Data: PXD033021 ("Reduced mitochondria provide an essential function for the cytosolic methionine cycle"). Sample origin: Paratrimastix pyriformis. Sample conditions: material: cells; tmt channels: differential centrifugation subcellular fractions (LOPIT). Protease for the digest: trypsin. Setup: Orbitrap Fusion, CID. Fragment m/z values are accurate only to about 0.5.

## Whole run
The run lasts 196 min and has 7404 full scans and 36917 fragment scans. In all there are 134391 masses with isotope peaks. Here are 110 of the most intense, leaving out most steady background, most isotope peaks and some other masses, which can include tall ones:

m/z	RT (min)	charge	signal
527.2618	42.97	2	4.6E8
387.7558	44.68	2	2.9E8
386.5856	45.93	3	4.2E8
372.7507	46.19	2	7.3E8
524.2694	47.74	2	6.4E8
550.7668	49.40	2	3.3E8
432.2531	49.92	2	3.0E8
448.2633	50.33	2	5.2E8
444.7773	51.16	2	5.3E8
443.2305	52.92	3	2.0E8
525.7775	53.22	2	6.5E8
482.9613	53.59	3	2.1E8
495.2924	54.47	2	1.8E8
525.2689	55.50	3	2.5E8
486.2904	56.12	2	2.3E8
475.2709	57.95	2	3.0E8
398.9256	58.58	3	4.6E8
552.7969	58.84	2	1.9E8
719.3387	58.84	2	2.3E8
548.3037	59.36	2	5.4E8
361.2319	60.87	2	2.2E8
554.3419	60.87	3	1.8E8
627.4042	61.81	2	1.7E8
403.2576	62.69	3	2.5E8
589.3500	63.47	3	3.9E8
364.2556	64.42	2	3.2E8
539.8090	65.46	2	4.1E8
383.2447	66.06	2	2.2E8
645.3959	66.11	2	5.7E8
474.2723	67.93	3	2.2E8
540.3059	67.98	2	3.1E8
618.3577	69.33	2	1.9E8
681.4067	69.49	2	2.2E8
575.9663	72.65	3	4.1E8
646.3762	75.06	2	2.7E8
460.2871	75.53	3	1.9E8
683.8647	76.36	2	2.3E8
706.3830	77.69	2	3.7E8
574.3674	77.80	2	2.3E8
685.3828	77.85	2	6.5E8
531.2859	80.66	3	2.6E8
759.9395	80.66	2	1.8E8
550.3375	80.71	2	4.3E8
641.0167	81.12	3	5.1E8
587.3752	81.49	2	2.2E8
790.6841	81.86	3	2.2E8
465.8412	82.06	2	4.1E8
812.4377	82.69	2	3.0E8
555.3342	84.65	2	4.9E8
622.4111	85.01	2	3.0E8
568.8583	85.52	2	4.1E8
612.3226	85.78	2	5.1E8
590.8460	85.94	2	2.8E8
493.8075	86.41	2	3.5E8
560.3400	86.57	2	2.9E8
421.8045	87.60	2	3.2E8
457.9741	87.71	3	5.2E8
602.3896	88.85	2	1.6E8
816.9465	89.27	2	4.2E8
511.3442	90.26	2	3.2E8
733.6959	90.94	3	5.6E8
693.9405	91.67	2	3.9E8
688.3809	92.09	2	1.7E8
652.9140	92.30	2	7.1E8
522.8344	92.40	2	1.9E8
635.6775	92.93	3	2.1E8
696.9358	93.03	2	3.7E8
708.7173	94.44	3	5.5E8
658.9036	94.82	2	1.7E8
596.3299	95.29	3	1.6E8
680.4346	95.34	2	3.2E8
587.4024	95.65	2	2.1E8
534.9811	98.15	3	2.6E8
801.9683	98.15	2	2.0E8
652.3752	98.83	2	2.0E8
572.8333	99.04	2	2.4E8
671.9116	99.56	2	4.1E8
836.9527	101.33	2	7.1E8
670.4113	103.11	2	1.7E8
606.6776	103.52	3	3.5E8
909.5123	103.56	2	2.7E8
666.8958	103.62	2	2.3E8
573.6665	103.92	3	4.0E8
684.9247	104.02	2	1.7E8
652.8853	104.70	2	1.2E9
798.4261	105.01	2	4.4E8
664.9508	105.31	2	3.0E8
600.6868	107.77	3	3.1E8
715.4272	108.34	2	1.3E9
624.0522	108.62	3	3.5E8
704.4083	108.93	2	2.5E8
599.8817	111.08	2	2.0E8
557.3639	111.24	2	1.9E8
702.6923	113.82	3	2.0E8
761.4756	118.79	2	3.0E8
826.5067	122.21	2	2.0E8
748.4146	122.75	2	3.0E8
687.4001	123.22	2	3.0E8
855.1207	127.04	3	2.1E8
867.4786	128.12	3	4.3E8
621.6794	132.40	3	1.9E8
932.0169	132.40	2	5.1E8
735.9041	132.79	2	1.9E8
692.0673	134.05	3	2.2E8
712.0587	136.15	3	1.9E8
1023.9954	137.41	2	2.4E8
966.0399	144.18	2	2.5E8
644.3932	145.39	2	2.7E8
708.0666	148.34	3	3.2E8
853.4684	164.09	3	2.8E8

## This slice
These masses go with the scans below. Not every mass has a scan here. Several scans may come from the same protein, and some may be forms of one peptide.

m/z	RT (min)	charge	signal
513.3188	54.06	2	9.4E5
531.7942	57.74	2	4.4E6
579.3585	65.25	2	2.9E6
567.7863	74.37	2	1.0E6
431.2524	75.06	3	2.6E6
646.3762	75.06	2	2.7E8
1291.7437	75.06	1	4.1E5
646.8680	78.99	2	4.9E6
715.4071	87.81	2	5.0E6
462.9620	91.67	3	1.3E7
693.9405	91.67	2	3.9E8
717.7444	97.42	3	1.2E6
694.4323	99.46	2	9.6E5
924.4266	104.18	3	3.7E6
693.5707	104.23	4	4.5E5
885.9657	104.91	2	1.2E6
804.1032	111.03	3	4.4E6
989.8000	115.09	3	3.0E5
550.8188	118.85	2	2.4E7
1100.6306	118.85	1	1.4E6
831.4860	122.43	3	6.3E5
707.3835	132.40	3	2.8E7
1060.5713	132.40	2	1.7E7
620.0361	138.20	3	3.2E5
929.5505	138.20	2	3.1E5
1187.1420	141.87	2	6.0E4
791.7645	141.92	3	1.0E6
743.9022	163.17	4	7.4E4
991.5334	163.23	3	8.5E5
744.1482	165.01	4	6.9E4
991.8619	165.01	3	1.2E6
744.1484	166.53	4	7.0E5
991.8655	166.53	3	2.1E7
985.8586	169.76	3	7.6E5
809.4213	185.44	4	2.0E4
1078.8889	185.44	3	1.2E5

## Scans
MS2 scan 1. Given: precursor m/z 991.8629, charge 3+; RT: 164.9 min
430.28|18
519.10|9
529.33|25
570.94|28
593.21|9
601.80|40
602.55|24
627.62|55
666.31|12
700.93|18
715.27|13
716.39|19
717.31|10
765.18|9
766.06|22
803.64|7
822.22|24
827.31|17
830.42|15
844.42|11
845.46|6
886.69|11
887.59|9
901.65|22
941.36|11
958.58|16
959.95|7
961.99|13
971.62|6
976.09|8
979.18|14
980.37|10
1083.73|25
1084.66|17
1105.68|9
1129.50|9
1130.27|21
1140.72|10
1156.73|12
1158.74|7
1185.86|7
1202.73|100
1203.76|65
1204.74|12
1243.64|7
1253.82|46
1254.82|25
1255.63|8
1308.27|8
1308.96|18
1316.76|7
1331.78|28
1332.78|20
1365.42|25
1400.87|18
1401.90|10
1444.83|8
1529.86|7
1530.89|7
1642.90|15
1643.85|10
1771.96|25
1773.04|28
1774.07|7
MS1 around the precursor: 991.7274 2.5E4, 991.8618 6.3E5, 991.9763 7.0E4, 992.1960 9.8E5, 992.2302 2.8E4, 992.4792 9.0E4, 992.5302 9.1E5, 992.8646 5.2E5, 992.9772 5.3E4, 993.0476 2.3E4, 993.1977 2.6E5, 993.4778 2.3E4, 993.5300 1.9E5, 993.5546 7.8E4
What it could be:
1. (tmt)-TVVWN(deam)GPVGIFEIEPFNQGTQAIAR (almost certain, 98%)
Peaks accounted for:
* 430.28 = y4 or b2
* 529.33 = b3
* 601.80 = y11^2
* 627.62 = b10^2
* 666.31 = y12^2
* 716.39 = y7
* 717.31 = y7 iso1
* 822.22 = b13^2
* 830.42 = b5
* 844.42 = y8
* 845.46 = y8 iso1
* 886.69 = b14^2
* 958.58 = y9
* 1083.73 = b8
* 1084.66 = b8 iso1
* 1105.68 = y10
* 1129.50 = b18^2
* 1130.27 = y21^2
* 1140.72 = b9
* 1202.73 = y11
* 1203.76 = y11 iso1
* 1253.82 = b10
* 1254.82 = b10 iso1
* 1308.27 = b22^2
* 1331.78 = y12
* 1332.78 = y12 iso1
* 1400.87 = b11
* 1401.90 = b11 iso1
* 1444.83 = y13
* 1529.86 = b12
* 1530.89 = b12 iso1
* 1642.90 = b13
* 1643.85 = b13 iso1
* 1771.96 = b14
* 1773.04 = b14 iso1

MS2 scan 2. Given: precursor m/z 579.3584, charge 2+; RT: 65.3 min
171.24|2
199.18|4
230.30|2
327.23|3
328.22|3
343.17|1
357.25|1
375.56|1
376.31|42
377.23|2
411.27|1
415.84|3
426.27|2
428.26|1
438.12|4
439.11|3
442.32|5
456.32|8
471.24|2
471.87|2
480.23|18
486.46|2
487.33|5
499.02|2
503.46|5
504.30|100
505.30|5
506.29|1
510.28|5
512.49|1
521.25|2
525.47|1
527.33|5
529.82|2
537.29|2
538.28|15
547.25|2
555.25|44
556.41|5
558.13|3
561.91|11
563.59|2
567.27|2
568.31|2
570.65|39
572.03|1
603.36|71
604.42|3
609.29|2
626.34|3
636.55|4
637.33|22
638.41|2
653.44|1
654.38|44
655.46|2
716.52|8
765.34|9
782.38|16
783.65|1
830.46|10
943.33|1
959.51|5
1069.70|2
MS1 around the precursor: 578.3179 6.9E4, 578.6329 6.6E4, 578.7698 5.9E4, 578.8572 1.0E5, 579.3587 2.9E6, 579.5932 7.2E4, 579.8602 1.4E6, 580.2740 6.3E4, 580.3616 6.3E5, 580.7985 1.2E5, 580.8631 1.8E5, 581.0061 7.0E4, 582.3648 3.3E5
What it could be:
1. VVENLVQK(tmt) (almost certain, 99%)
Peaks accounted for:
* 171.24 = a2
* 199.18 = b2
* 376.31 = y1
* 377.23 = y1 iso1
* 415.84 = y5^2
* 442.32 = b4
* 471.24 = y6-18^2
* 480.23 = y6^2
* 487.33 = y2-17
* 504.30 = y2
* 505.30 = y2 iso1
* 527.33 = a5
* 529.82 = y7^2
* 537.29 = b5-18
* 538.28 = b5-17
* 555.25 = b5
* 556.41 = b5 iso1
* 570.65 = precursor-18^2
* 603.36 = y3
* 604.42 = y3 iso1
* 626.34 = a6
* 637.33 = b6-17
* 638.41 = b6-17 iso1
* 654.38 = b6
* 655.46 = b6 iso1
* 716.52 = y4
* 765.34 = b7-17
* 782.38 = b7
* 830.46 = y5
* 959.51 = y6

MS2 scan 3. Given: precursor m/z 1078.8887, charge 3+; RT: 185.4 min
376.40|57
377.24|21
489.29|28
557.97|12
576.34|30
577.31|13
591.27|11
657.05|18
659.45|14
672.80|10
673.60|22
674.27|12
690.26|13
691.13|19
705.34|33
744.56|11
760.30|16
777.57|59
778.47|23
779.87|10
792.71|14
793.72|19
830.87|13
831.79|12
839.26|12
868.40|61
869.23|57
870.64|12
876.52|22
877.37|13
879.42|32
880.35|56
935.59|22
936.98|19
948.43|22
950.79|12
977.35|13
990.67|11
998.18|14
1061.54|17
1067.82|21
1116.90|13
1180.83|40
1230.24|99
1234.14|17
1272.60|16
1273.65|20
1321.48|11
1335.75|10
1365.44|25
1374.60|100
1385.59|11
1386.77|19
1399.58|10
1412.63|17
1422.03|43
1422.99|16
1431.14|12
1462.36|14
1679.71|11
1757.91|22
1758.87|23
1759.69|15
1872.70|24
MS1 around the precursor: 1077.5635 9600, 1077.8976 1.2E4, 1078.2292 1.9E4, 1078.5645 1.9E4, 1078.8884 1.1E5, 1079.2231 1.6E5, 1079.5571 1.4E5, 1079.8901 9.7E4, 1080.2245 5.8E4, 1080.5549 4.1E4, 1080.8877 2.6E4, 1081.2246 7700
What it could be:
1. (tmt)-DFVNYPFC(cam)ITDGVLMEDLVSNSLK(tmt) (almost certain, 99%)
Peaks accounted for:
* 376.40 = y1
* 377.24 = y1 iso1
* 489.29 = y2
* 576.34 = y3
* 577.31 = y3 iso1
* 591.27 = b3
* 705.34 = b4
* 777.57 = y5
* 778.47 = y5 iso1
* 779.87 = y12-18^2
* 868.40 = b5
* 870.64 = b13-18^2
* 876.52 = y6
* 877.37 = y6 iso1
* 879.42 = b13^2
* 948.43 = b6-17
* 1272.60 = b8
* 1385.59 = b9
* 1757.91 = b13
* 1758.87 = b13 iso1

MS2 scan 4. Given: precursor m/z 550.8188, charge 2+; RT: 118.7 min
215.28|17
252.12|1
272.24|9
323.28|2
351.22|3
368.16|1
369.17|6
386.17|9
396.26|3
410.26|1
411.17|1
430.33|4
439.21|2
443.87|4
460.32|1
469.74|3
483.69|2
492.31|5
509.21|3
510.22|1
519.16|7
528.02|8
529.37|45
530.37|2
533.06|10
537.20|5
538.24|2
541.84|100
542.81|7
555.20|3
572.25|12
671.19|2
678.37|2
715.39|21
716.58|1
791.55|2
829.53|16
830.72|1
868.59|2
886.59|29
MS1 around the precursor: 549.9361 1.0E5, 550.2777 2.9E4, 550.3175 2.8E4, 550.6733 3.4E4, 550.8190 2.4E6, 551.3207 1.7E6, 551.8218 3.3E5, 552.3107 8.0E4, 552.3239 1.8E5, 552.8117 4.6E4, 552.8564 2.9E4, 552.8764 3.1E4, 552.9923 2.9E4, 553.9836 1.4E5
What it could be:
1. (tmt)-TVVWNGPV (almost certain, 99%)
Peaks accounted for:
* 215.28 = y2
* 272.24 = y3
* 369.17 = y4-17
* 386.17 = y4
* 430.33 = b2
* 529.37 = b3
* 530.37 = b3 iso1
* 541.84 = precursor-18^2
* 555.20 = y5-17
* 572.25 = y5
* 671.19 = y6
* 715.39 = b4
* 716.58 = b4 iso1
* 829.53 = b5
* 830.72 = b5 iso1
* 886.59 = b6

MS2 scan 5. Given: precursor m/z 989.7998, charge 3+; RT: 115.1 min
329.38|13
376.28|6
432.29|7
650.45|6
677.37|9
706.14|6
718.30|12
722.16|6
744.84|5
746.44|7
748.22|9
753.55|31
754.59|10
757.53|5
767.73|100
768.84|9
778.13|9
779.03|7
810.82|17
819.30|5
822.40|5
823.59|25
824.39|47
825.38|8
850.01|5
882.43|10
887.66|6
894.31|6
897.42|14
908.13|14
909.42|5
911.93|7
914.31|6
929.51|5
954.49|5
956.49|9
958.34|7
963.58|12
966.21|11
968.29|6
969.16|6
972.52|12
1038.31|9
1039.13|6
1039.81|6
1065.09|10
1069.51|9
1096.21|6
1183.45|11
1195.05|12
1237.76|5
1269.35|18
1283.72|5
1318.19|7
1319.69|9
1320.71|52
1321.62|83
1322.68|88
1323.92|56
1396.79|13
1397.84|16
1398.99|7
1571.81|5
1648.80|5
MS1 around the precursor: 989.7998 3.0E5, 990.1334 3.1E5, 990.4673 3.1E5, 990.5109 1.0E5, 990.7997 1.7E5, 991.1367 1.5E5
What it could be:
1. (tmt)-VPGPVVEC(cam)DVDHIPADMEAC(cam)DIGSR (highly likely, 90%)
Peaks accounted for:
* 329.38 = b1
* 432.29 = y4
* 718.30 = y13^2
* 767.73 = b12^2
* 824.39 = b13^2
* 908.13 = b15^2
* 956.49 = b16-18^2
* 1038.31 = y9
* 1039.13 = y9 iso1
* 1321.62 = y12
* 1396.79 = b11
* 1571.81 = y14

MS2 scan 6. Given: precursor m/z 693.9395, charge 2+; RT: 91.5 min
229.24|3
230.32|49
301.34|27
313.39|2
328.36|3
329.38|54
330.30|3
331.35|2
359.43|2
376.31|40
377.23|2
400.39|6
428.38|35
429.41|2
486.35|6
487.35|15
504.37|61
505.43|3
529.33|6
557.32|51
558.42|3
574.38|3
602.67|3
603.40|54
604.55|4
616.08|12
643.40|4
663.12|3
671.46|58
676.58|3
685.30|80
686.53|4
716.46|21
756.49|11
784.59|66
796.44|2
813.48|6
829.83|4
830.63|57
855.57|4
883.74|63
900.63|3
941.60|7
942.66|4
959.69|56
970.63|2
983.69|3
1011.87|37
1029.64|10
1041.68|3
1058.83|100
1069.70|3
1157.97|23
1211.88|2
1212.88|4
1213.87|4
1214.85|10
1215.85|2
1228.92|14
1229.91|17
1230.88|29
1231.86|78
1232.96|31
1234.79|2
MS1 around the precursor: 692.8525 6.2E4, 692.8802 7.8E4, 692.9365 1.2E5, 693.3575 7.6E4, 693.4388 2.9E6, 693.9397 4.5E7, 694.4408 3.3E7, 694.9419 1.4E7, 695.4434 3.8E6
Against scan 2, the neutral mass is about 229.16 Da heavier. Shared peaks include scan 2's y1, y2, y3, y4, y5 and y6. Shifted by that mass: scan 2's b2 to 428.38, b4 to 671.46, b5 to 784.59, b6 to 883.74, b7 to 1011.87.
What it could be:
1. (tmt)-VVENLVQK(tmt) (almost certain, 99%)
Peaks accounted for:
* 301.34 = a1
* 329.38 = b1
* 376.31 = y1
* 377.23 = y1 iso1
* 400.39 = a2
* 428.38 = b2
* 429.41 = b2 iso1
* 486.35 = y2-18
* 487.35 = y2-17
* 504.37 = y2
* 505.43 = y2 iso1
* 529.33 = a3
* 557.32 = b3
* 558.42 = b3 iso1
* 603.40 = y3
* 604.55 = y3 iso1
* 643.40 = a4
* 671.46 = b4
* 685.30 = precursor-18^2
* 716.46 = y4
* 756.49 = a5
* 784.59 = b5
* 813.48 = y5-17
* 830.63 = y5
* 855.57 = a6
* 883.74 = b6
* 941.60 = y6-18
* 959.69 = y6
* 983.69 = a7
* 1011.87 = b7
* 1041.68 = y7-17
* 1058.83 = y7

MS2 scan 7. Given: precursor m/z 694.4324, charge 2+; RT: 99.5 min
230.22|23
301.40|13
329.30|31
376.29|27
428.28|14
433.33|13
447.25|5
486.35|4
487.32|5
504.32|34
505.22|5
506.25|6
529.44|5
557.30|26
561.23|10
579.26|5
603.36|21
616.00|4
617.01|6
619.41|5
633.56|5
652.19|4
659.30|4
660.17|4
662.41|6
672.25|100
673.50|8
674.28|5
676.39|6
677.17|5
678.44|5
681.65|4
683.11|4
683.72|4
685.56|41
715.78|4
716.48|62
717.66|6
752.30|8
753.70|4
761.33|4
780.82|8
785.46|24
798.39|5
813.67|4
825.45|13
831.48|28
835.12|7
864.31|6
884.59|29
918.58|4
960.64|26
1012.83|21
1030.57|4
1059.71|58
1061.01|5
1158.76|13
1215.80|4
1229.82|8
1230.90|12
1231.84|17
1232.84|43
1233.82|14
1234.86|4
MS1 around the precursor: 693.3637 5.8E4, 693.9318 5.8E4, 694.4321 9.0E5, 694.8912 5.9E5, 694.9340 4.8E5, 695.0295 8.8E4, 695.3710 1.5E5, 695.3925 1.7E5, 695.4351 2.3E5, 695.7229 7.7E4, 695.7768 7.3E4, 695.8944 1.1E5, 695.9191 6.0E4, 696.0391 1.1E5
Against scan 6, the neutral mass is about 0.99 Da heavier. The peaks in common include that scan's b1, b2, b3, y1, y2, y3 and y4.
What it could be:
1. (tmt)-VVEN(deam)LVQK(tmt) (almost certain, 99%)
Peaks accounted for:
* 329.30 = b1
* 376.29 = y1
* 428.28 = b2
* 486.35 = y2-18
* 487.32 = y2-17
* 504.32 = y2
* 505.22 = y2 iso1
* 529.44 = a3
* 557.30 = b3
* 603.36 = y3
* 672.25 = b4
* 685.56 = precursor-18^2
* 716.48 = y4
* 717.66 = y4 iso1
* 785.46 = b5
* 831.48 = y5
* 884.59 = b6
* 960.64 = y6
* 1059.71 = y7

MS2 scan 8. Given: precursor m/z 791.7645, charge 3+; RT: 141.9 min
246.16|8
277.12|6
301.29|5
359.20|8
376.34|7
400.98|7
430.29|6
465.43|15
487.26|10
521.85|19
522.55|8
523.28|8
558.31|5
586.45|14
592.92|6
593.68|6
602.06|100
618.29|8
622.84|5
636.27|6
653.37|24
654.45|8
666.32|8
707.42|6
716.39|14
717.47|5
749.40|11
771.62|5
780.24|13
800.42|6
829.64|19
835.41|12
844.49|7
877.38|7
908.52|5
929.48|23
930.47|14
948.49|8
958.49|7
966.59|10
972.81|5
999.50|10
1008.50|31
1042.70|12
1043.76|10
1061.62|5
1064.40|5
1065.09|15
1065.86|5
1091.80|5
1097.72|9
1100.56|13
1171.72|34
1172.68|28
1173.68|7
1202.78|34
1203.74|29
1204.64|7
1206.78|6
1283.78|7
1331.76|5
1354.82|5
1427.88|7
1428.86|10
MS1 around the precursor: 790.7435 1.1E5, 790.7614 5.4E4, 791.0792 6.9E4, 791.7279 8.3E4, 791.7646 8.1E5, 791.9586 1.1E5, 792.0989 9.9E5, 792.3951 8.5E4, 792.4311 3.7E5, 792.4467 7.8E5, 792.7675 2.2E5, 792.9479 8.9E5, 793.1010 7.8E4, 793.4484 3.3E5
Compared with scan 1, this peptide measures about 600.30 Da lighter. Shared peaks include that scan's y7, y8, y9, y11, y11^2, y12 and y12^2. Shifted by that mass, divided by the ion's charge: that scan's b10 to 653.37 (b5 here), b11 to 800.42 (b6 here), b12 to 929.48 (b7 here), b13 to 1042.70 (b8 here), b13^2 to 521.85 (b8^2 here).
What it could be:
1. (tmt)-GPVGIFEIEPFNQGTQAIAR (almost certain, 99%)
Peaks accounted for:
* 246.16 = y2
* 359.20 = y3
* 430.29 = y4
* 465.43 = b3-18 or b7^2
* 521.85 = b8^2
* 558.31 = y5
* 586.45 = b9^2
* 592.92 = y11-18^2
* 602.06 = y11^2
* 653.37 = b5
* 654.45 = b5 iso1
* 666.32 = y12^2
* 716.39 = y7
* 717.47 = y7 iso1
* 800.42 = b6
* 829.64 = b13^2
* 844.49 = y8
* 929.48 = b7
* 930.47 = b7 iso1
* 958.49 = y9
* 972.81 = b16^2
* 999.50 = b17-18^2 or b17-17^2
* 1008.50 = b17^2
* 1042.70 = b8
* 1043.76 = b8 iso1
* 1100.56 = b19^2
* 1171.72 = b9
* 1172.68 = b9 iso1
* 1202.78 = y11
* 1203.74 = y11 iso1
* 1331.76 = y12

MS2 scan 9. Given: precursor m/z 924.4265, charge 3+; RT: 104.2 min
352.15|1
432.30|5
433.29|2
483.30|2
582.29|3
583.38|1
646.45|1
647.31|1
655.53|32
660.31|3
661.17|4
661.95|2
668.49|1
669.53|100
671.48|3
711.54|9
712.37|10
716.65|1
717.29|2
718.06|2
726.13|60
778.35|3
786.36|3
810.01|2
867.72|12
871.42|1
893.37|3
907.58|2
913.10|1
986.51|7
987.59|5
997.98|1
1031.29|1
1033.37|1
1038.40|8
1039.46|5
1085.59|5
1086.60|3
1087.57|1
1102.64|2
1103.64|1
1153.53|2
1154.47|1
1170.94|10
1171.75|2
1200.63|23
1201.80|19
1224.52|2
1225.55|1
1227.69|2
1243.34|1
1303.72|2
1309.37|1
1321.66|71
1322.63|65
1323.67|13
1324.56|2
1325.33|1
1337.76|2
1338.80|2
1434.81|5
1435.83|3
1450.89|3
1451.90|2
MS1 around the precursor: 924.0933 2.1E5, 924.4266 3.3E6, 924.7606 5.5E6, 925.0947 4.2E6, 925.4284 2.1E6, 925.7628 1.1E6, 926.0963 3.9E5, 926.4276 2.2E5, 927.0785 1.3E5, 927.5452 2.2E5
Relative to scan 5, the neutral mass is about 196.12 Da lighter. Recurring here: that scan's y4, y9 and y12. Moved by the same mass, divided by the ion's charge: that scan's b11 to 1200.63 (b9 here), b12^2 to 669.53 (b10^2 here), b13^2 to 726.13 (b11^2 here).
What it could be:
1. (tmt)-GPVVEC(cam)DVDHIPADMEAC(cam)DIGSR (almost certain, 99%)
Peaks accounted for:
* 432.30 = y4
* 433.29 = y4 iso1
* 483.30 = b3
* 582.29 = b4
* 583.38 = b4 iso1
* 661.17 = y12^2
* 669.53 = b10^2
* 711.54 = b5
* 726.13 = b11^2
* 778.35 = y7
* 786.36 = y14^2
* 867.72 = b14^2
* 893.37 = y16^2
* 907.58 = y8
* 986.51 = b7
* 987.59 = b7 iso1
* 1038.40 = y9
* 1039.46 = y9 iso1
* 1085.59 = b8
* 1086.60 = b8 iso1
* 1170.94 = b19^2
* 1200.63 = b9
* 1201.80 = b9 iso1
* 1321.66 = y12
* 1322.63 = y12 iso1
* 1434.81 = y13
* 1435.83 = y13 iso1
* 1450.89 = b11
* 1451.90 = b11 iso1

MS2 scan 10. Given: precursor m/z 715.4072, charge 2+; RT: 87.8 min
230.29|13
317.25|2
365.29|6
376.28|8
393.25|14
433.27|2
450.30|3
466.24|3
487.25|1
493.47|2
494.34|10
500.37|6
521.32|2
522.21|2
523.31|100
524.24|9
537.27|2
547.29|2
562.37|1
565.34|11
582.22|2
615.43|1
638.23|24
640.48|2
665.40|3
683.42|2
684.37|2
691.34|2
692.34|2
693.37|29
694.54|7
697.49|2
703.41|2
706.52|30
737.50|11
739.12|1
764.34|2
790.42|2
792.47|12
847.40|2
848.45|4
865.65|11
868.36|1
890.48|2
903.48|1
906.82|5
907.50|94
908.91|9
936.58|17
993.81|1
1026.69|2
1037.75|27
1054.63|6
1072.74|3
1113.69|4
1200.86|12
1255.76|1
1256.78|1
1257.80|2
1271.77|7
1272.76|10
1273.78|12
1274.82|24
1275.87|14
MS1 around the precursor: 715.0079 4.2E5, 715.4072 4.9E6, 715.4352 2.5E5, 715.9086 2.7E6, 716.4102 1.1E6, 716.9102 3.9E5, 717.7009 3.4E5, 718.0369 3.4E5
What it could be:
1. (tmt)-YTAQVDFK(tmt) (almost certain, 99%)
Peaks accounted for:
* 365.29 = a1
* 376.28 = y1
* 393.25 = b1
* 433.27 = y5^2
* 466.24 = a2
* 494.34 = b2
* 523.31 = y2
* 524.24 = y2 iso1
* 547.29 = b3-18
* 565.34 = b3
* 638.23 = y3
* 665.40 = a4
* 693.37 = b4
* 694.54 = b4 iso1
* 706.52 = precursor-18^2
* 737.50 = y4
* 792.47 = b5
* 847.40 = y5-18
* 848.45 = y5-17
* 865.65 = y5
* 890.48 = b6-17
* 907.50 = b6
* 936.58 = y6
* 1037.75 = y7
* 1054.63 = b7

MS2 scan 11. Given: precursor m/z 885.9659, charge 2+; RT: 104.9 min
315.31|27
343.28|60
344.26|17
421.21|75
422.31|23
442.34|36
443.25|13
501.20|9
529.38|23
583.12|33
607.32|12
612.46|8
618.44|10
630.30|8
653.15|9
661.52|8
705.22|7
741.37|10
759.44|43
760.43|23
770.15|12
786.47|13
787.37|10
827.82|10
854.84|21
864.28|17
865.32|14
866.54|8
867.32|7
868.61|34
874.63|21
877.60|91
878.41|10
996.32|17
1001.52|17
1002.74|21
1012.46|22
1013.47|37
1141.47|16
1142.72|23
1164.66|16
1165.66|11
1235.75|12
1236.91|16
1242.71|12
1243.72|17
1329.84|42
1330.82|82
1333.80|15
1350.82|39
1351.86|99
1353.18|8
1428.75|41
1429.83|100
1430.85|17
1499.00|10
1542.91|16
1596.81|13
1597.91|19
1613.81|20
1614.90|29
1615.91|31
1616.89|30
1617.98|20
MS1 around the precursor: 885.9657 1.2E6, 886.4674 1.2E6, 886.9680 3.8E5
What it could be:
1. (tmt)-IVSTEQNYADFVR (almost certain, 99%)
Peaks accounted for:
* 315.31 = a1
* 343.28 = b1
* 421.21 = y3
* 422.31 = y3 iso1
* 442.34 = b2
* 443.25 = b2 iso1
* 529.38 = b3
* 607.32 = y5
* 612.46 = b4-18
* 630.30 = b4
* 741.37 = b5-18
* 759.44 = b5
* 760.43 = b5 iso1
* 1001.52 = b7
* 1012.46 = y8
* 1141.47 = y9
* 1164.66 = b8
* 1165.66 = b8 iso1
* 1235.75 = b9
* 1242.71 = y10
* 1329.84 = y11
* 1350.82 = b10
* 1428.75 = y12
* 1596.81 = b12

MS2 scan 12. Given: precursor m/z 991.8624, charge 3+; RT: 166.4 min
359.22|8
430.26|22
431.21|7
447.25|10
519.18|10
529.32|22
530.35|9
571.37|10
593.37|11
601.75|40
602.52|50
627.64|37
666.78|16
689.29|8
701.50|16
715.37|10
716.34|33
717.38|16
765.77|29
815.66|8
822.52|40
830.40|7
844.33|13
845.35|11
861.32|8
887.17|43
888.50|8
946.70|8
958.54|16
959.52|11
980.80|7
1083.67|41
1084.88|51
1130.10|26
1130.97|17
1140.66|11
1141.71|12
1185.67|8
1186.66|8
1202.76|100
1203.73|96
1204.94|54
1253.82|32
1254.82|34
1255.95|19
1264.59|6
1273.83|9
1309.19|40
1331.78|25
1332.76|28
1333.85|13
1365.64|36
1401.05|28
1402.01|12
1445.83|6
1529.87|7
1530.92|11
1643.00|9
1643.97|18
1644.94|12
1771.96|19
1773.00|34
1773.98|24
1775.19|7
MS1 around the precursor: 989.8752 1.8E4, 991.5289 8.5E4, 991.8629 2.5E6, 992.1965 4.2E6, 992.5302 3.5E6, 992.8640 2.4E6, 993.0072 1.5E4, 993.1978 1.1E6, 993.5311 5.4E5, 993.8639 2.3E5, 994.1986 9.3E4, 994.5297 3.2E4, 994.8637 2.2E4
The same precursor as scan 1. The peaks in common include scan 1's b14, y7, y8, y9, y11, y11^2, y12 and y12^2.
What it could be:
1. (tmt)-TVVWN(deam)GPVGIFEIEPFNQGTQAIAR (almost certain, 98%)
Peaks accounted for:
* 359.22 = y3
* 430.26 = y4 or b2
* 529.32 = b3
* 530.35 = b3 iso1
* 601.75 = y11^2
* 627.64 = b10^2
* 666.78 = y12^2
* 715.37 = b4
* 716.34 = y7
* 717.38 = y7 iso1
* 765.77 = b12^2
* 830.40 = b5
* 844.33 = y8
* 861.32 = y15^2
* 958.54 = y9
* 959.52 = y9 iso1
* 1083.67 = b8
* 1140.66 = b9
* 1185.67 = y11-17
* 1202.76 = y11
* 1253.82 = b10
* 1331.78 = y12
* 1529.87 = b12
* 1643.00 = b13
* 1771.96 = b14

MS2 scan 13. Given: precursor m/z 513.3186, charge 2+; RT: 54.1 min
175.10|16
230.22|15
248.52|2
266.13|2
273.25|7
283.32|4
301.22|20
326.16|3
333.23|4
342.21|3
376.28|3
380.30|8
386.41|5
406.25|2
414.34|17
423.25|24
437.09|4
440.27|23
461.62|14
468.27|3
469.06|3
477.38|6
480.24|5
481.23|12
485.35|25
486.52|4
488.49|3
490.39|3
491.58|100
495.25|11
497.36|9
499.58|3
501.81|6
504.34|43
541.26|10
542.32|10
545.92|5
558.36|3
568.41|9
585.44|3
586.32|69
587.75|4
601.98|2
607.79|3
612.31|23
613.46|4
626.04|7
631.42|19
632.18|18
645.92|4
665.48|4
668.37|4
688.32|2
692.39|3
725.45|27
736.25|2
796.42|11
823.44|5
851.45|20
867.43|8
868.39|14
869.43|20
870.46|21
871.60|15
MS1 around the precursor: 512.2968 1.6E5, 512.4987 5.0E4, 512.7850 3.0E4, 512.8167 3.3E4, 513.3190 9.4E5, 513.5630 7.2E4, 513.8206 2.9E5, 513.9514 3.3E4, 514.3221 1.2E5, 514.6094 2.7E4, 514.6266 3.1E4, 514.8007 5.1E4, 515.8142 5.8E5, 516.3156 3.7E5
What it could be:
1. (tmt)-ALATPPAR (highly likely, 85%)
Peaks accounted for:
* 175.10 = y1
* 273.25 = a1
* 301.22 = b1
* 326.16 = y3-17
* 414.34 = b2
* 423.25 = y4-17
* 440.27 = y4
* 485.35 = b3
* 486.52 = b3 iso1
* 504.34 = precursor-18^2
* 541.26 = y5
* 558.36 = a4
* 568.41 = b4-18
* 586.32 = b4
* 612.31 = y6
* 613.46 = y6 iso1
* 665.48 = b5-18
* 725.45 = y7
* 851.45 = b7

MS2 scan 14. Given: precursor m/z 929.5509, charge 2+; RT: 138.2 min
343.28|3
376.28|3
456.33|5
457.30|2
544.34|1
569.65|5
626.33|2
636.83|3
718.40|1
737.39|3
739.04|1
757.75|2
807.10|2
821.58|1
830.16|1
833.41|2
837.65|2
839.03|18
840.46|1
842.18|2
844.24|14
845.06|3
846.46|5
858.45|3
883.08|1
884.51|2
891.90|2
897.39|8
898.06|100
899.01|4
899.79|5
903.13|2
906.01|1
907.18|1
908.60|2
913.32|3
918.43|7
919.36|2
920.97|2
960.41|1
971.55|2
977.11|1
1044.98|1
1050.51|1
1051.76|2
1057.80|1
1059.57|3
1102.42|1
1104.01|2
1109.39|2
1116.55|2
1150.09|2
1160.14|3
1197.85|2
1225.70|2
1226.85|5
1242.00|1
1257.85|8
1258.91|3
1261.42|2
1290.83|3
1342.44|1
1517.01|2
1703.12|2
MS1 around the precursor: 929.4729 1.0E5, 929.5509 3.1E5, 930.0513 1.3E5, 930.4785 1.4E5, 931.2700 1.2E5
What it could be:
1. (tmt)-LLIGGGM(ox)AYTFLK(tmt) (highly likely, 90%)
Peaks accounted for:
* 343.28 = b1
* 376.28 = y1
* 456.33 = b2
* 457.30 = b2 iso1
* 569.65 = b3
* 626.33 = b4
* 737.39 = y4

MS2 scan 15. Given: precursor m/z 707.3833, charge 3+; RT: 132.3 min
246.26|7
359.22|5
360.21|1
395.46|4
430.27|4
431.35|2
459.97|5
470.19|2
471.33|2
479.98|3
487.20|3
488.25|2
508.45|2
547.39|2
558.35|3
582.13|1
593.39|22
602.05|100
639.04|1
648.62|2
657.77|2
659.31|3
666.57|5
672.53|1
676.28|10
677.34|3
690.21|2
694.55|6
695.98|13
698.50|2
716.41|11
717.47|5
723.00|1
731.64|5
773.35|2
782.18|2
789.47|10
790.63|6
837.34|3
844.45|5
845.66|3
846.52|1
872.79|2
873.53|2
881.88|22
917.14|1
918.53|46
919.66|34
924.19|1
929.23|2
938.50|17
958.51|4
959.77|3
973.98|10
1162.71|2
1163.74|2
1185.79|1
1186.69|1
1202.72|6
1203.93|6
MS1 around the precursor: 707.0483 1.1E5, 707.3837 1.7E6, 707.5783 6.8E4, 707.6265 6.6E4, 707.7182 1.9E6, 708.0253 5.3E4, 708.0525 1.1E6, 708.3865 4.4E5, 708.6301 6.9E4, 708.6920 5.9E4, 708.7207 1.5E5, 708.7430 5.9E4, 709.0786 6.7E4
Relative to scan 8, the neutral mass is about 253.14 Da lighter. Shared peaks include that scan's y4, y5, y7, y8, y9, y11, y11^2 and y12^2. Moved by the same mass, divided by the ion's charge: scan 8's b6 to 547.39 (b3 here), b7 to 676.28 (b4 here), b8 to 789.47 (b5 here), b9 to 918.53 (b6 here), b17^2 to 881.88 (b14^2 here).
What it could be:
1. (tmt)-GIFEIEPFNQGTQAIAR (almost certain, 99%)
Peaks accounted for:
* 246.26 = y2
* 359.22 = y3
* 360.21 = y3 iso1
* 430.27 = y4
* 431.35 = y4 iso1
* 479.98 = y9^2
* 547.39 = b3
* 558.35 = y5
* 602.05 = y11^2
* 659.31 = y6
* 666.57 = y12^2
* 676.28 = b4
* 677.34 = b4 iso1
* 716.41 = y7
* 717.47 = y7 iso1
* 789.47 = b5
* 790.63 = b5 iso1
* 844.45 = y8
* 881.88 = b14^2
* 918.53 = b6
* 919.66 = b6 iso1
* 958.51 = y9
* 973.98 = b16^2
* 1162.71 = b8
* 1163.74 = b8 iso1
* 1202.72 = y11

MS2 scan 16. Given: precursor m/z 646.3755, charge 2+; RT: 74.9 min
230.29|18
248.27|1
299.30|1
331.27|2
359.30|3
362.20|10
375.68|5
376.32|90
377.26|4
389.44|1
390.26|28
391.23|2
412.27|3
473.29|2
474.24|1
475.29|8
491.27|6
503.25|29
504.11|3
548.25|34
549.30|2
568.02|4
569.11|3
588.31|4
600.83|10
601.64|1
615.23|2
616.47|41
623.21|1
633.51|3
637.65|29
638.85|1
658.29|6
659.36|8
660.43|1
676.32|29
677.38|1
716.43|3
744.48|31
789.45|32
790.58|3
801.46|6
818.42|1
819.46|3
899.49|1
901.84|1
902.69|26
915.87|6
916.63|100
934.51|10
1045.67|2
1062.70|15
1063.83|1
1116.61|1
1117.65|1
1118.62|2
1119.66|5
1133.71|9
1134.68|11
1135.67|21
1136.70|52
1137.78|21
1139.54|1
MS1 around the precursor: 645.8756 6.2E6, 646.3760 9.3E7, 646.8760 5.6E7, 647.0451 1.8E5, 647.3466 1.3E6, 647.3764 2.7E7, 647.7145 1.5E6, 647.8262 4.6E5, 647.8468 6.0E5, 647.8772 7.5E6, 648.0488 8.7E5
What it could be:
1. (tmt)-C(cam)LLQGDK(tmt) (almost certain, 99%)
Peaks accounted for:
* 359.30 = y1-17
* 362.20 = a1
* 376.32 = y1
* 377.26 = y1 iso1
* 390.26 = b1
* 391.23 = b1 iso1
* 473.29 = y2-18
* 475.29 = a2
* 491.27 = y2
* 503.25 = b2
* 504.11 = b2 iso1
* 548.25 = y3
* 549.30 = y3 iso1
* 588.31 = a3
* 616.47 = b3
* 637.65 = precursor-18^2
* 658.29 = y4-18
* 659.36 = y4-17
* 660.43 = y4-17 iso1
* 676.32 = y4
* 677.38 = y4 iso1
* 716.43 = a4
* 744.48 = b4
* 789.45 = y5
* 790.58 = y5 iso1
* 801.46 = b5
* 902.69 = y6
* 916.63 = b6

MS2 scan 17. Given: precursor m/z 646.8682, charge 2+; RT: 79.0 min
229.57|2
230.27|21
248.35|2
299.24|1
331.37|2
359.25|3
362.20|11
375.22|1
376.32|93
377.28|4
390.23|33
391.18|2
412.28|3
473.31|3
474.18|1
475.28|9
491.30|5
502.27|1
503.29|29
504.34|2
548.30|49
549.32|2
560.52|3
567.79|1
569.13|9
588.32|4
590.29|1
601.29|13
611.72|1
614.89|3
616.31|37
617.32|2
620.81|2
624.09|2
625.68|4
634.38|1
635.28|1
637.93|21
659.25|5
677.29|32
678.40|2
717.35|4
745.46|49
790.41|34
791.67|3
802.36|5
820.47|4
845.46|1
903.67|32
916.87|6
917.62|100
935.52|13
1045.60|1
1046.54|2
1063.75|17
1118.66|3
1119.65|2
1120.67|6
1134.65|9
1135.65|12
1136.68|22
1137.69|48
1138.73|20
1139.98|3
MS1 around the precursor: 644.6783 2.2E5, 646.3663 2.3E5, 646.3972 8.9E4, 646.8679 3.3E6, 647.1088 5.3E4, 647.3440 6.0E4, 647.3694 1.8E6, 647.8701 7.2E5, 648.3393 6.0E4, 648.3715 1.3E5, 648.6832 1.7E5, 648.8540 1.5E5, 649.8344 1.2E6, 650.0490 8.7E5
Relative to scan 16, this peptide measures about 0.99 Da heavier. The peaks in common include scan 16's b1, b2, b3, y1, y2 and y3.
What it could be:
1. (tmt)-C(cam)LLQ(deam)GDK(tmt) (almost certain, 99%)
Peaks accounted for:
* 359.25 = y1-17
* 362.20 = a1
* 376.32 = y1
* 377.28 = y1 iso1
* 390.23 = b1
* 391.18 = b1 iso1
* 473.31 = y2-18
* 475.28 = a2
* 491.30 = y2
* 503.29 = b2
* 504.34 = b2 iso1
* 548.30 = y3
* 549.32 = y3 iso1
* 588.32 = a3
* 616.31 = b3
* 617.32 = b3 iso1
* 637.93 = precursor-18^2
* 659.25 = y4-18
* 677.29 = y4
* 678.40 = y4 iso1
* 717.35 = a4
* 745.46 = b4
* 790.41 = y5
* 802.36 = b5
* 903.67 = y6
* 917.62 = b6

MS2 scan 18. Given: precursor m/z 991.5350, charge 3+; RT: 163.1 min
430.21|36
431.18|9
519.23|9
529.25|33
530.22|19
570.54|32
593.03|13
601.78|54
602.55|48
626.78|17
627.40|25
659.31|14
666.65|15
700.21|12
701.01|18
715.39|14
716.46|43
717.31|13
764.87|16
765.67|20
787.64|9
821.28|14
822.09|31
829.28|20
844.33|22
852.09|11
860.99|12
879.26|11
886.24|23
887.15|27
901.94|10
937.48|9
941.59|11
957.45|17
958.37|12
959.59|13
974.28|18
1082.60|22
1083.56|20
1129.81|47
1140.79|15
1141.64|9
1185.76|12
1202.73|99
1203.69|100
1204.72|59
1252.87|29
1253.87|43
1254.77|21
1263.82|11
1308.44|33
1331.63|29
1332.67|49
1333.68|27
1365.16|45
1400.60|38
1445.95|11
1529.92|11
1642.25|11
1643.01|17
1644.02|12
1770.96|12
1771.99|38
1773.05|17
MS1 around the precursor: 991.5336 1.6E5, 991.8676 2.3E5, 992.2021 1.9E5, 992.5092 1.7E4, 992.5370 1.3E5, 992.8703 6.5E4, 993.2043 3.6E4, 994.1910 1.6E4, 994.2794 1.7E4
Relative to scan 12, the neutral mass is about 0.98 Da lighter. The peaks in common include that scan's b4, y7, y8, y11, y11^2, y12, y12^2 and y15^2.
What it could be:
1. (tmt)-TVVWNGPVGIFEIEPFNQGTQAIAR (almost certain, 99%)
Peaks accounted for:
* 430.21 = y4 or b2
* 529.25 = b3
* 570.54 = b9^2
* 601.78 = y11^2
* 659.31 = y6
* 666.65 = y12^2
* 715.39 = b4
* 716.46 = y7
* 717.31 = y7 iso1
* 764.87 = b12^2
* 787.64 = y14^2
* 821.28 = b13^2
* 829.28 = b5
* 844.33 = y8
* 852.09 = y15-18^2
* 860.99 = y15^2
* 886.24 = b14^2 or b6
* 1082.60 = b8
* 1129.81 = y21^2
* 1202.73 = y11
* 1252.87 = b10
* 1331.63 = y12
* 1770.96 = b14

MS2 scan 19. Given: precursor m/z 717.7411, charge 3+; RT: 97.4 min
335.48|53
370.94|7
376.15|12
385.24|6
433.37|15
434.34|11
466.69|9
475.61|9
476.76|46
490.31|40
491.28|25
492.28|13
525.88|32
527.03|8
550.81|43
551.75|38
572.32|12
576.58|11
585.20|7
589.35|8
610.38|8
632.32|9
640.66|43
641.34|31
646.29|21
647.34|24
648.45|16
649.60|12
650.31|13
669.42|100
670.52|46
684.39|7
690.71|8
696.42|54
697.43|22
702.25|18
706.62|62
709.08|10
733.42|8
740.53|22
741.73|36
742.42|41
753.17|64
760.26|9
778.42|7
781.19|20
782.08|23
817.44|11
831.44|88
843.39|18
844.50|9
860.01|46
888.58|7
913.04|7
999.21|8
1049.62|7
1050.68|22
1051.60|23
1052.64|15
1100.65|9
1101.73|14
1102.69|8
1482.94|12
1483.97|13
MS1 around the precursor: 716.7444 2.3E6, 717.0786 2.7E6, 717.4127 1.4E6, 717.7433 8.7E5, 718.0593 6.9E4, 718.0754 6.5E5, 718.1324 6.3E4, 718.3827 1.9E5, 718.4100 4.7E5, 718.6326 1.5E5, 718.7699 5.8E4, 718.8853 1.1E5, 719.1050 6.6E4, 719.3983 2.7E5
What it could be:
1. (tmt)-QQLDEPQTEIAPPVK(tmt) (highly likely, 95%)
Peaks accounted for:
* 335.48 = y4^2
* 370.94 = y5^2
* 376.15 = y1
* 525.88 = b7-18^2
* 572.32 = y3
* 576.58 = b8-18^2
* 585.20 = b8^2
* 650.31 = b9^2
* 669.42 = y4
* 670.52 = y4 iso1
* 696.42 = b4-18
* 697.43 = b4-18 iso1
* 706.62 = b10^2
* 740.53 = y5
* 741.73 = b11^2
* 843.39 = b5
* 844.50 = b5 iso1
* 1482.94 = b11
* 1483.97 = b11 iso1

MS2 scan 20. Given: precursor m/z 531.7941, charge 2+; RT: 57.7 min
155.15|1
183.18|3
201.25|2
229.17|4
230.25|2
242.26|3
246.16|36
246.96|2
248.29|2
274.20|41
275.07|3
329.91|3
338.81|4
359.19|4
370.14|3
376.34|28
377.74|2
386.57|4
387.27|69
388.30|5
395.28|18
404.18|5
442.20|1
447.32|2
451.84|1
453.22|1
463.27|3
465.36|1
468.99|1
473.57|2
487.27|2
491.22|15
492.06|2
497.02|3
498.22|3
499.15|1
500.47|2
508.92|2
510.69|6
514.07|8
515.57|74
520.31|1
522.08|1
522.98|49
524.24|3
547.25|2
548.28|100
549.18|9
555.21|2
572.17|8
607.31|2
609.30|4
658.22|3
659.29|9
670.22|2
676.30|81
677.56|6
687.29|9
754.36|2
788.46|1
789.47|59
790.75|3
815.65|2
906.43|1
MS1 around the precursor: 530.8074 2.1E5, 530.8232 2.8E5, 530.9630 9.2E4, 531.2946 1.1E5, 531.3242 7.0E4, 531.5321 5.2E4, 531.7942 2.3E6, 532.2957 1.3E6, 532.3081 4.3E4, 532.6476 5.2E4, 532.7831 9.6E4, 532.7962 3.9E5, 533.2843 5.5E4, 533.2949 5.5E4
Compared with scan 16, the neutral mass is about 229.16 Da lighter. The peaks in common include scan 16's y1, y2, y3, y4 and y5. Moved by the same mass: scan 16's b2 to 274.20, b3 to 387.27, b5 to 572.17, b6 to 687.29.
What it could be:
1. C(cam)LLQGDK(tmt) (almost certain, 99%)
Peaks accounted for:
* 246.16 = a2
* 274.20 = b2
* 338.81 = y4^2
* 376.34 = y1
* 387.27 = b3
* 388.30 = b3 iso1
* 395.28 = y5^2
* 487.27 = a4
* 491.22 = y2
* 492.06 = y2 iso1
* 498.22 = b4-17
* 499.15 = b4-17 iso1
* 522.98 = precursor-18^2
* 548.28 = y3
* 549.18 = y3 iso1
* 555.21 = b5-17
* 572.17 = b5
* 658.22 = y4-18
* 659.29 = y4-17 or a6
* 676.30 = y4
* 687.29 = b6
* 789.47 = y5

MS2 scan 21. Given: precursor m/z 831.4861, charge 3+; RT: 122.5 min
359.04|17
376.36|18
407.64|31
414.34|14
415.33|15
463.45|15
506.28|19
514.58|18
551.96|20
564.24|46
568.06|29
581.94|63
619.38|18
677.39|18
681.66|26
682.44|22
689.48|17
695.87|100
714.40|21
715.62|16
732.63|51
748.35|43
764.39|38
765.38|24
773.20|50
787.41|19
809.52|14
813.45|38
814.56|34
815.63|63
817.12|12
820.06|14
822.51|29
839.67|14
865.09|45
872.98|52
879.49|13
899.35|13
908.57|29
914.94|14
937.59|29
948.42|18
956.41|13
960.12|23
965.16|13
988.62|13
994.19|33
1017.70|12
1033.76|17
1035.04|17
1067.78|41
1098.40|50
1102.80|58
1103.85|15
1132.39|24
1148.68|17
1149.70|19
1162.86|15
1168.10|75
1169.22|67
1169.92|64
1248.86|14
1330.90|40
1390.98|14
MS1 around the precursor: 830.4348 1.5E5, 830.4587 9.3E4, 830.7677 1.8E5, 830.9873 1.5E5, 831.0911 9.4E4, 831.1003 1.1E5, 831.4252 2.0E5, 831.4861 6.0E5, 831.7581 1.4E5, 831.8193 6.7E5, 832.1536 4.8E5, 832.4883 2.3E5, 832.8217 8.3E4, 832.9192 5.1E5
What it could be:
1. (tmt)-EFLEGK(tmt)PMPGIASLTSK(tmt) (almost certain, 99%)
Peaks accounted for:
* 359.04 = b1
* 376.36 = y1
* 463.45 = y2
* 506.28 = b2
* 551.96 = y9^2
* 564.24 = y3
* 581.94 = b6^2
* 619.38 = b3
* 677.39 = y4
* 695.87 = b8^2
* 748.35 = b4
* 764.39 = y5
* 765.38 = y5 iso1
* 773.20 = b10^2
* 787.41 = b5-18
* 865.09 = b12^2
* 872.98 = y13^2
* 908.57 = b13^2
* 937.59 = y14^2
* 948.42 = y7
* 965.16 = b14^2
* 994.19 = y15^2
* 1067.78 = y16^2
* 1102.80 = y9
* 1103.85 = y9 iso1
* 1330.90 = y11

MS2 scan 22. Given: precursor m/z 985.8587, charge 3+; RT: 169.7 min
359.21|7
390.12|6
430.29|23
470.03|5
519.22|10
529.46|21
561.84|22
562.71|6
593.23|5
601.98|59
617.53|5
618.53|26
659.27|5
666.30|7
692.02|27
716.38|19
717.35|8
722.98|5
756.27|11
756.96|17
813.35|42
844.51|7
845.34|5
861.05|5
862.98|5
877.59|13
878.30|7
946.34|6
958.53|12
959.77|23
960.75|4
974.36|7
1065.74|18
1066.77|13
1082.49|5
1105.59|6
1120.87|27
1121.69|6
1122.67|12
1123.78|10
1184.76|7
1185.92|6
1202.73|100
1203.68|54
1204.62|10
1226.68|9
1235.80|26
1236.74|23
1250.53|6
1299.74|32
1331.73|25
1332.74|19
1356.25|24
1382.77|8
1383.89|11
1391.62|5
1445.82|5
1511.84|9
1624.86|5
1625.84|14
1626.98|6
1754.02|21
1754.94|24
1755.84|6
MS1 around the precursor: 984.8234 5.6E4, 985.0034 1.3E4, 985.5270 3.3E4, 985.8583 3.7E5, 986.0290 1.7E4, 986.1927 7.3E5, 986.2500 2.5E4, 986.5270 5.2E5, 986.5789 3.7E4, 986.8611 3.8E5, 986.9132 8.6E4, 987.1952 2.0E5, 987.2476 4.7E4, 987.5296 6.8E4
Compared with scan 18, the neutral mass is about 17.03 Da lighter. The peaks in common include that scan's b3, y7, y8, y11, y11^2, y12, y12^2 and y15^2. Moved by the same mass, divided by the ion's charge: scan 18's b8 to 1065.74, b9^2 to 561.84, b10 to 1235.80, b14 to 1754.02.
What it could be:
1. (tmt)-TVVWN(-nh3)GPVGIFEIEPFNQGTQAIAR (more likely than not, 65%)
Peaks accounted for:
* 359.21 = y3
* 430.29 = y4 or b2
* 529.46 = b3
* 561.84 = b9^2
* 601.98 = y11^2
* 618.53 = b10^2
* 666.30 = y12^2
* 692.02 = b11^2
* 716.38 = y7
* 717.35 = y7 iso1
* 722.98 = y13^2
* 813.35 = b13^2
* 844.51 = y8
* 845.34 = y8 iso1
* 861.05 = y15^2
* 877.59 = b14^2
* 946.34 = y17^2
* 958.53 = y9
* 1065.74 = b8
* 1066.77 = b8 iso1
* 1120.87 = b18^2
* 1122.67 = b9
* 1123.78 = b9 iso1
* 1184.76 = y11-18
* 1185.92 = y11-18 iso1
* 1202.73 = y11
* 1203.68 = y11 iso1
* 1235.80 = b10
* 1236.74 = b10 iso1
* 1331.73 = y12
* 1332.74 = y12 iso1
* 1511.84 = b12
* 1624.86 = b13
* 1754.02 = b14
* 1754.94 = b14 iso1

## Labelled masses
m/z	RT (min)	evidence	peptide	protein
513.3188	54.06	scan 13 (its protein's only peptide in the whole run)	(tmt)-ALATPPAR	Exportin-T (A0ABQ8UUZ4) (rests on one peptide)
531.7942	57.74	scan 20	C(cam)LLQGDK(tmt)	PGK
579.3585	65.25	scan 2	VVENLVQK(tmt)	PGK
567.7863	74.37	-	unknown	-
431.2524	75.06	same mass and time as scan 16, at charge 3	(tmt)-C(cam)LLQGDK(tmt)	PGK
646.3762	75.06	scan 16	(tmt)-C(cam)LLQGDK(tmt)	PGK
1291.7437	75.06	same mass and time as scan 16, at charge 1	(tmt)-C(cam)LLQGDK(tmt)	PGK
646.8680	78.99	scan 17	(tmt)-C(cam)LLQ(deam)GDK(tmt)	PGK
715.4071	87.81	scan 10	(tmt)-YTAQVDFK(tmt)	PGK
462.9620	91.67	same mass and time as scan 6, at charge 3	(tmt)-VVENLVQK(tmt)	PGK
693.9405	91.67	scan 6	(tmt)-VVENLVQK(tmt)	PGK
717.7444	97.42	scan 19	(tmt)-QQLDEPQTEIAPPVK(tmt)	UvrD-like helicase ATP-binding domain-containing protein (A0ABQ8UC03)
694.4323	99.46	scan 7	(tmt)-VVEN(deam)LVQK(tmt)	PGK
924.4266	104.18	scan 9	(tmt)-GPVVEC(cam)DVDHIPADMEAC(cam)DIGSR	PGK
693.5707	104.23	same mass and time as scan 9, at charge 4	(tmt)-GPVVEC(cam)DVDHIPADMEAC(cam)DIGSR	PGK
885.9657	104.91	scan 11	(tmt)-IVSTEQNYADFVR	UvrD-like helicase ATP-binding domain-containing protein (A0ABQ8UC03)
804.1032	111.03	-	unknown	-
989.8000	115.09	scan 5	(tmt)-VPGPVVEC(cam)DVDHIPADMEAC(cam)DIGSR	PGK
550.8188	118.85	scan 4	(tmt)-TVVWNGPV	PGK
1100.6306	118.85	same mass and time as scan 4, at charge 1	(tmt)-TVVWNGPV	PGK
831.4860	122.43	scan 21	(tmt)-EFLEGK(tmt)PMPGIASLTSK(tmt)	PGK
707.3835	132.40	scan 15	(tmt)-GIFEIEPFNQGTQAIAR	PGK
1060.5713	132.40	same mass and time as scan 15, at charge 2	(tmt)-GIFEIEPFNQGTQAIAR	PGK
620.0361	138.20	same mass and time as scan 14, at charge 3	(tmt)-LLIGGGM(ox)AYTFLK(tmt)	PGK
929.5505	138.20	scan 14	(tmt)-LLIGGGM(ox)AYTFLK(tmt)	PGK
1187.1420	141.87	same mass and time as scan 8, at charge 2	(tmt)-GPVGIFEIEPFNQGTQAIAR	PGK
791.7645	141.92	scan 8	(tmt)-GPVGIFEIEPFNQGTQAIAR	PGK
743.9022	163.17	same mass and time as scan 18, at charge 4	(tmt)-TVVWNGPVGIFEIEPFNQGTQAIAR	PGK
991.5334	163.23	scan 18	(tmt)-TVVWNGPVGIFEIEPFNQGTQAIAR	PGK
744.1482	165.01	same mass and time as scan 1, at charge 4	(tmt)-TVVWN(deam)GPVGIFEIEPFNQGTQAIAR	PGK
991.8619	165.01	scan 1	(tmt)-TVVWN(deam)GPVGIFEIEPFNQGTQAIAR	PGK
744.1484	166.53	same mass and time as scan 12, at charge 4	(tmt)-TVVWN(deam)GPVGIFEIEPFNQGTQAIAR	PGK
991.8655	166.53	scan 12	(tmt)-TVVWN(deam)GPVGIFEIEPFNQGTQAIAR	PGK
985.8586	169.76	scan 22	(tmt)-TVVWN(-nh3)GPVGIFEIEPFNQGTQAIAR (uncertain)	PGK, if the peptide is right
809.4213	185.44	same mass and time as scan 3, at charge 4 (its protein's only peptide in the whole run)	(tmt)-DFVNYPFC(cam)ITDGVLMEDLVSNSLK(tmt)	Folate receptor-like domain-containing protein (A0ABQ8URP0) (rests on one peptide)
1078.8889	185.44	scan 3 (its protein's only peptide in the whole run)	(tmt)-DFVNYPFC(cam)ITDGVLMEDLVSNSLK(tmt)	Folate receptor-like domain-containing protein (A0ABQ8URP0) (rests on one peptide)

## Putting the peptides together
- Scans 1, 2, 4, 5, 6, 7, 8, 9, 10, 12, 14, 15, 16, 17, 18, 20 and 21: 11 peptides of Phosphoglycerate kinase (PGK, A0SNX2). These scans cover residues 206-213, 217-229, 238-244, 267-274, 278-302, 316-340 and 383-399 of its 401 residues. Scan 22 may belong here too.
- Scans 11 and 19: 2 peptides of UvrD-like helicase ATP-binding domain-containing protein (PAPYR_7829, A0ABQ8UC03). These scans cover residues 225-237 and 656-670 of its 1579 residues.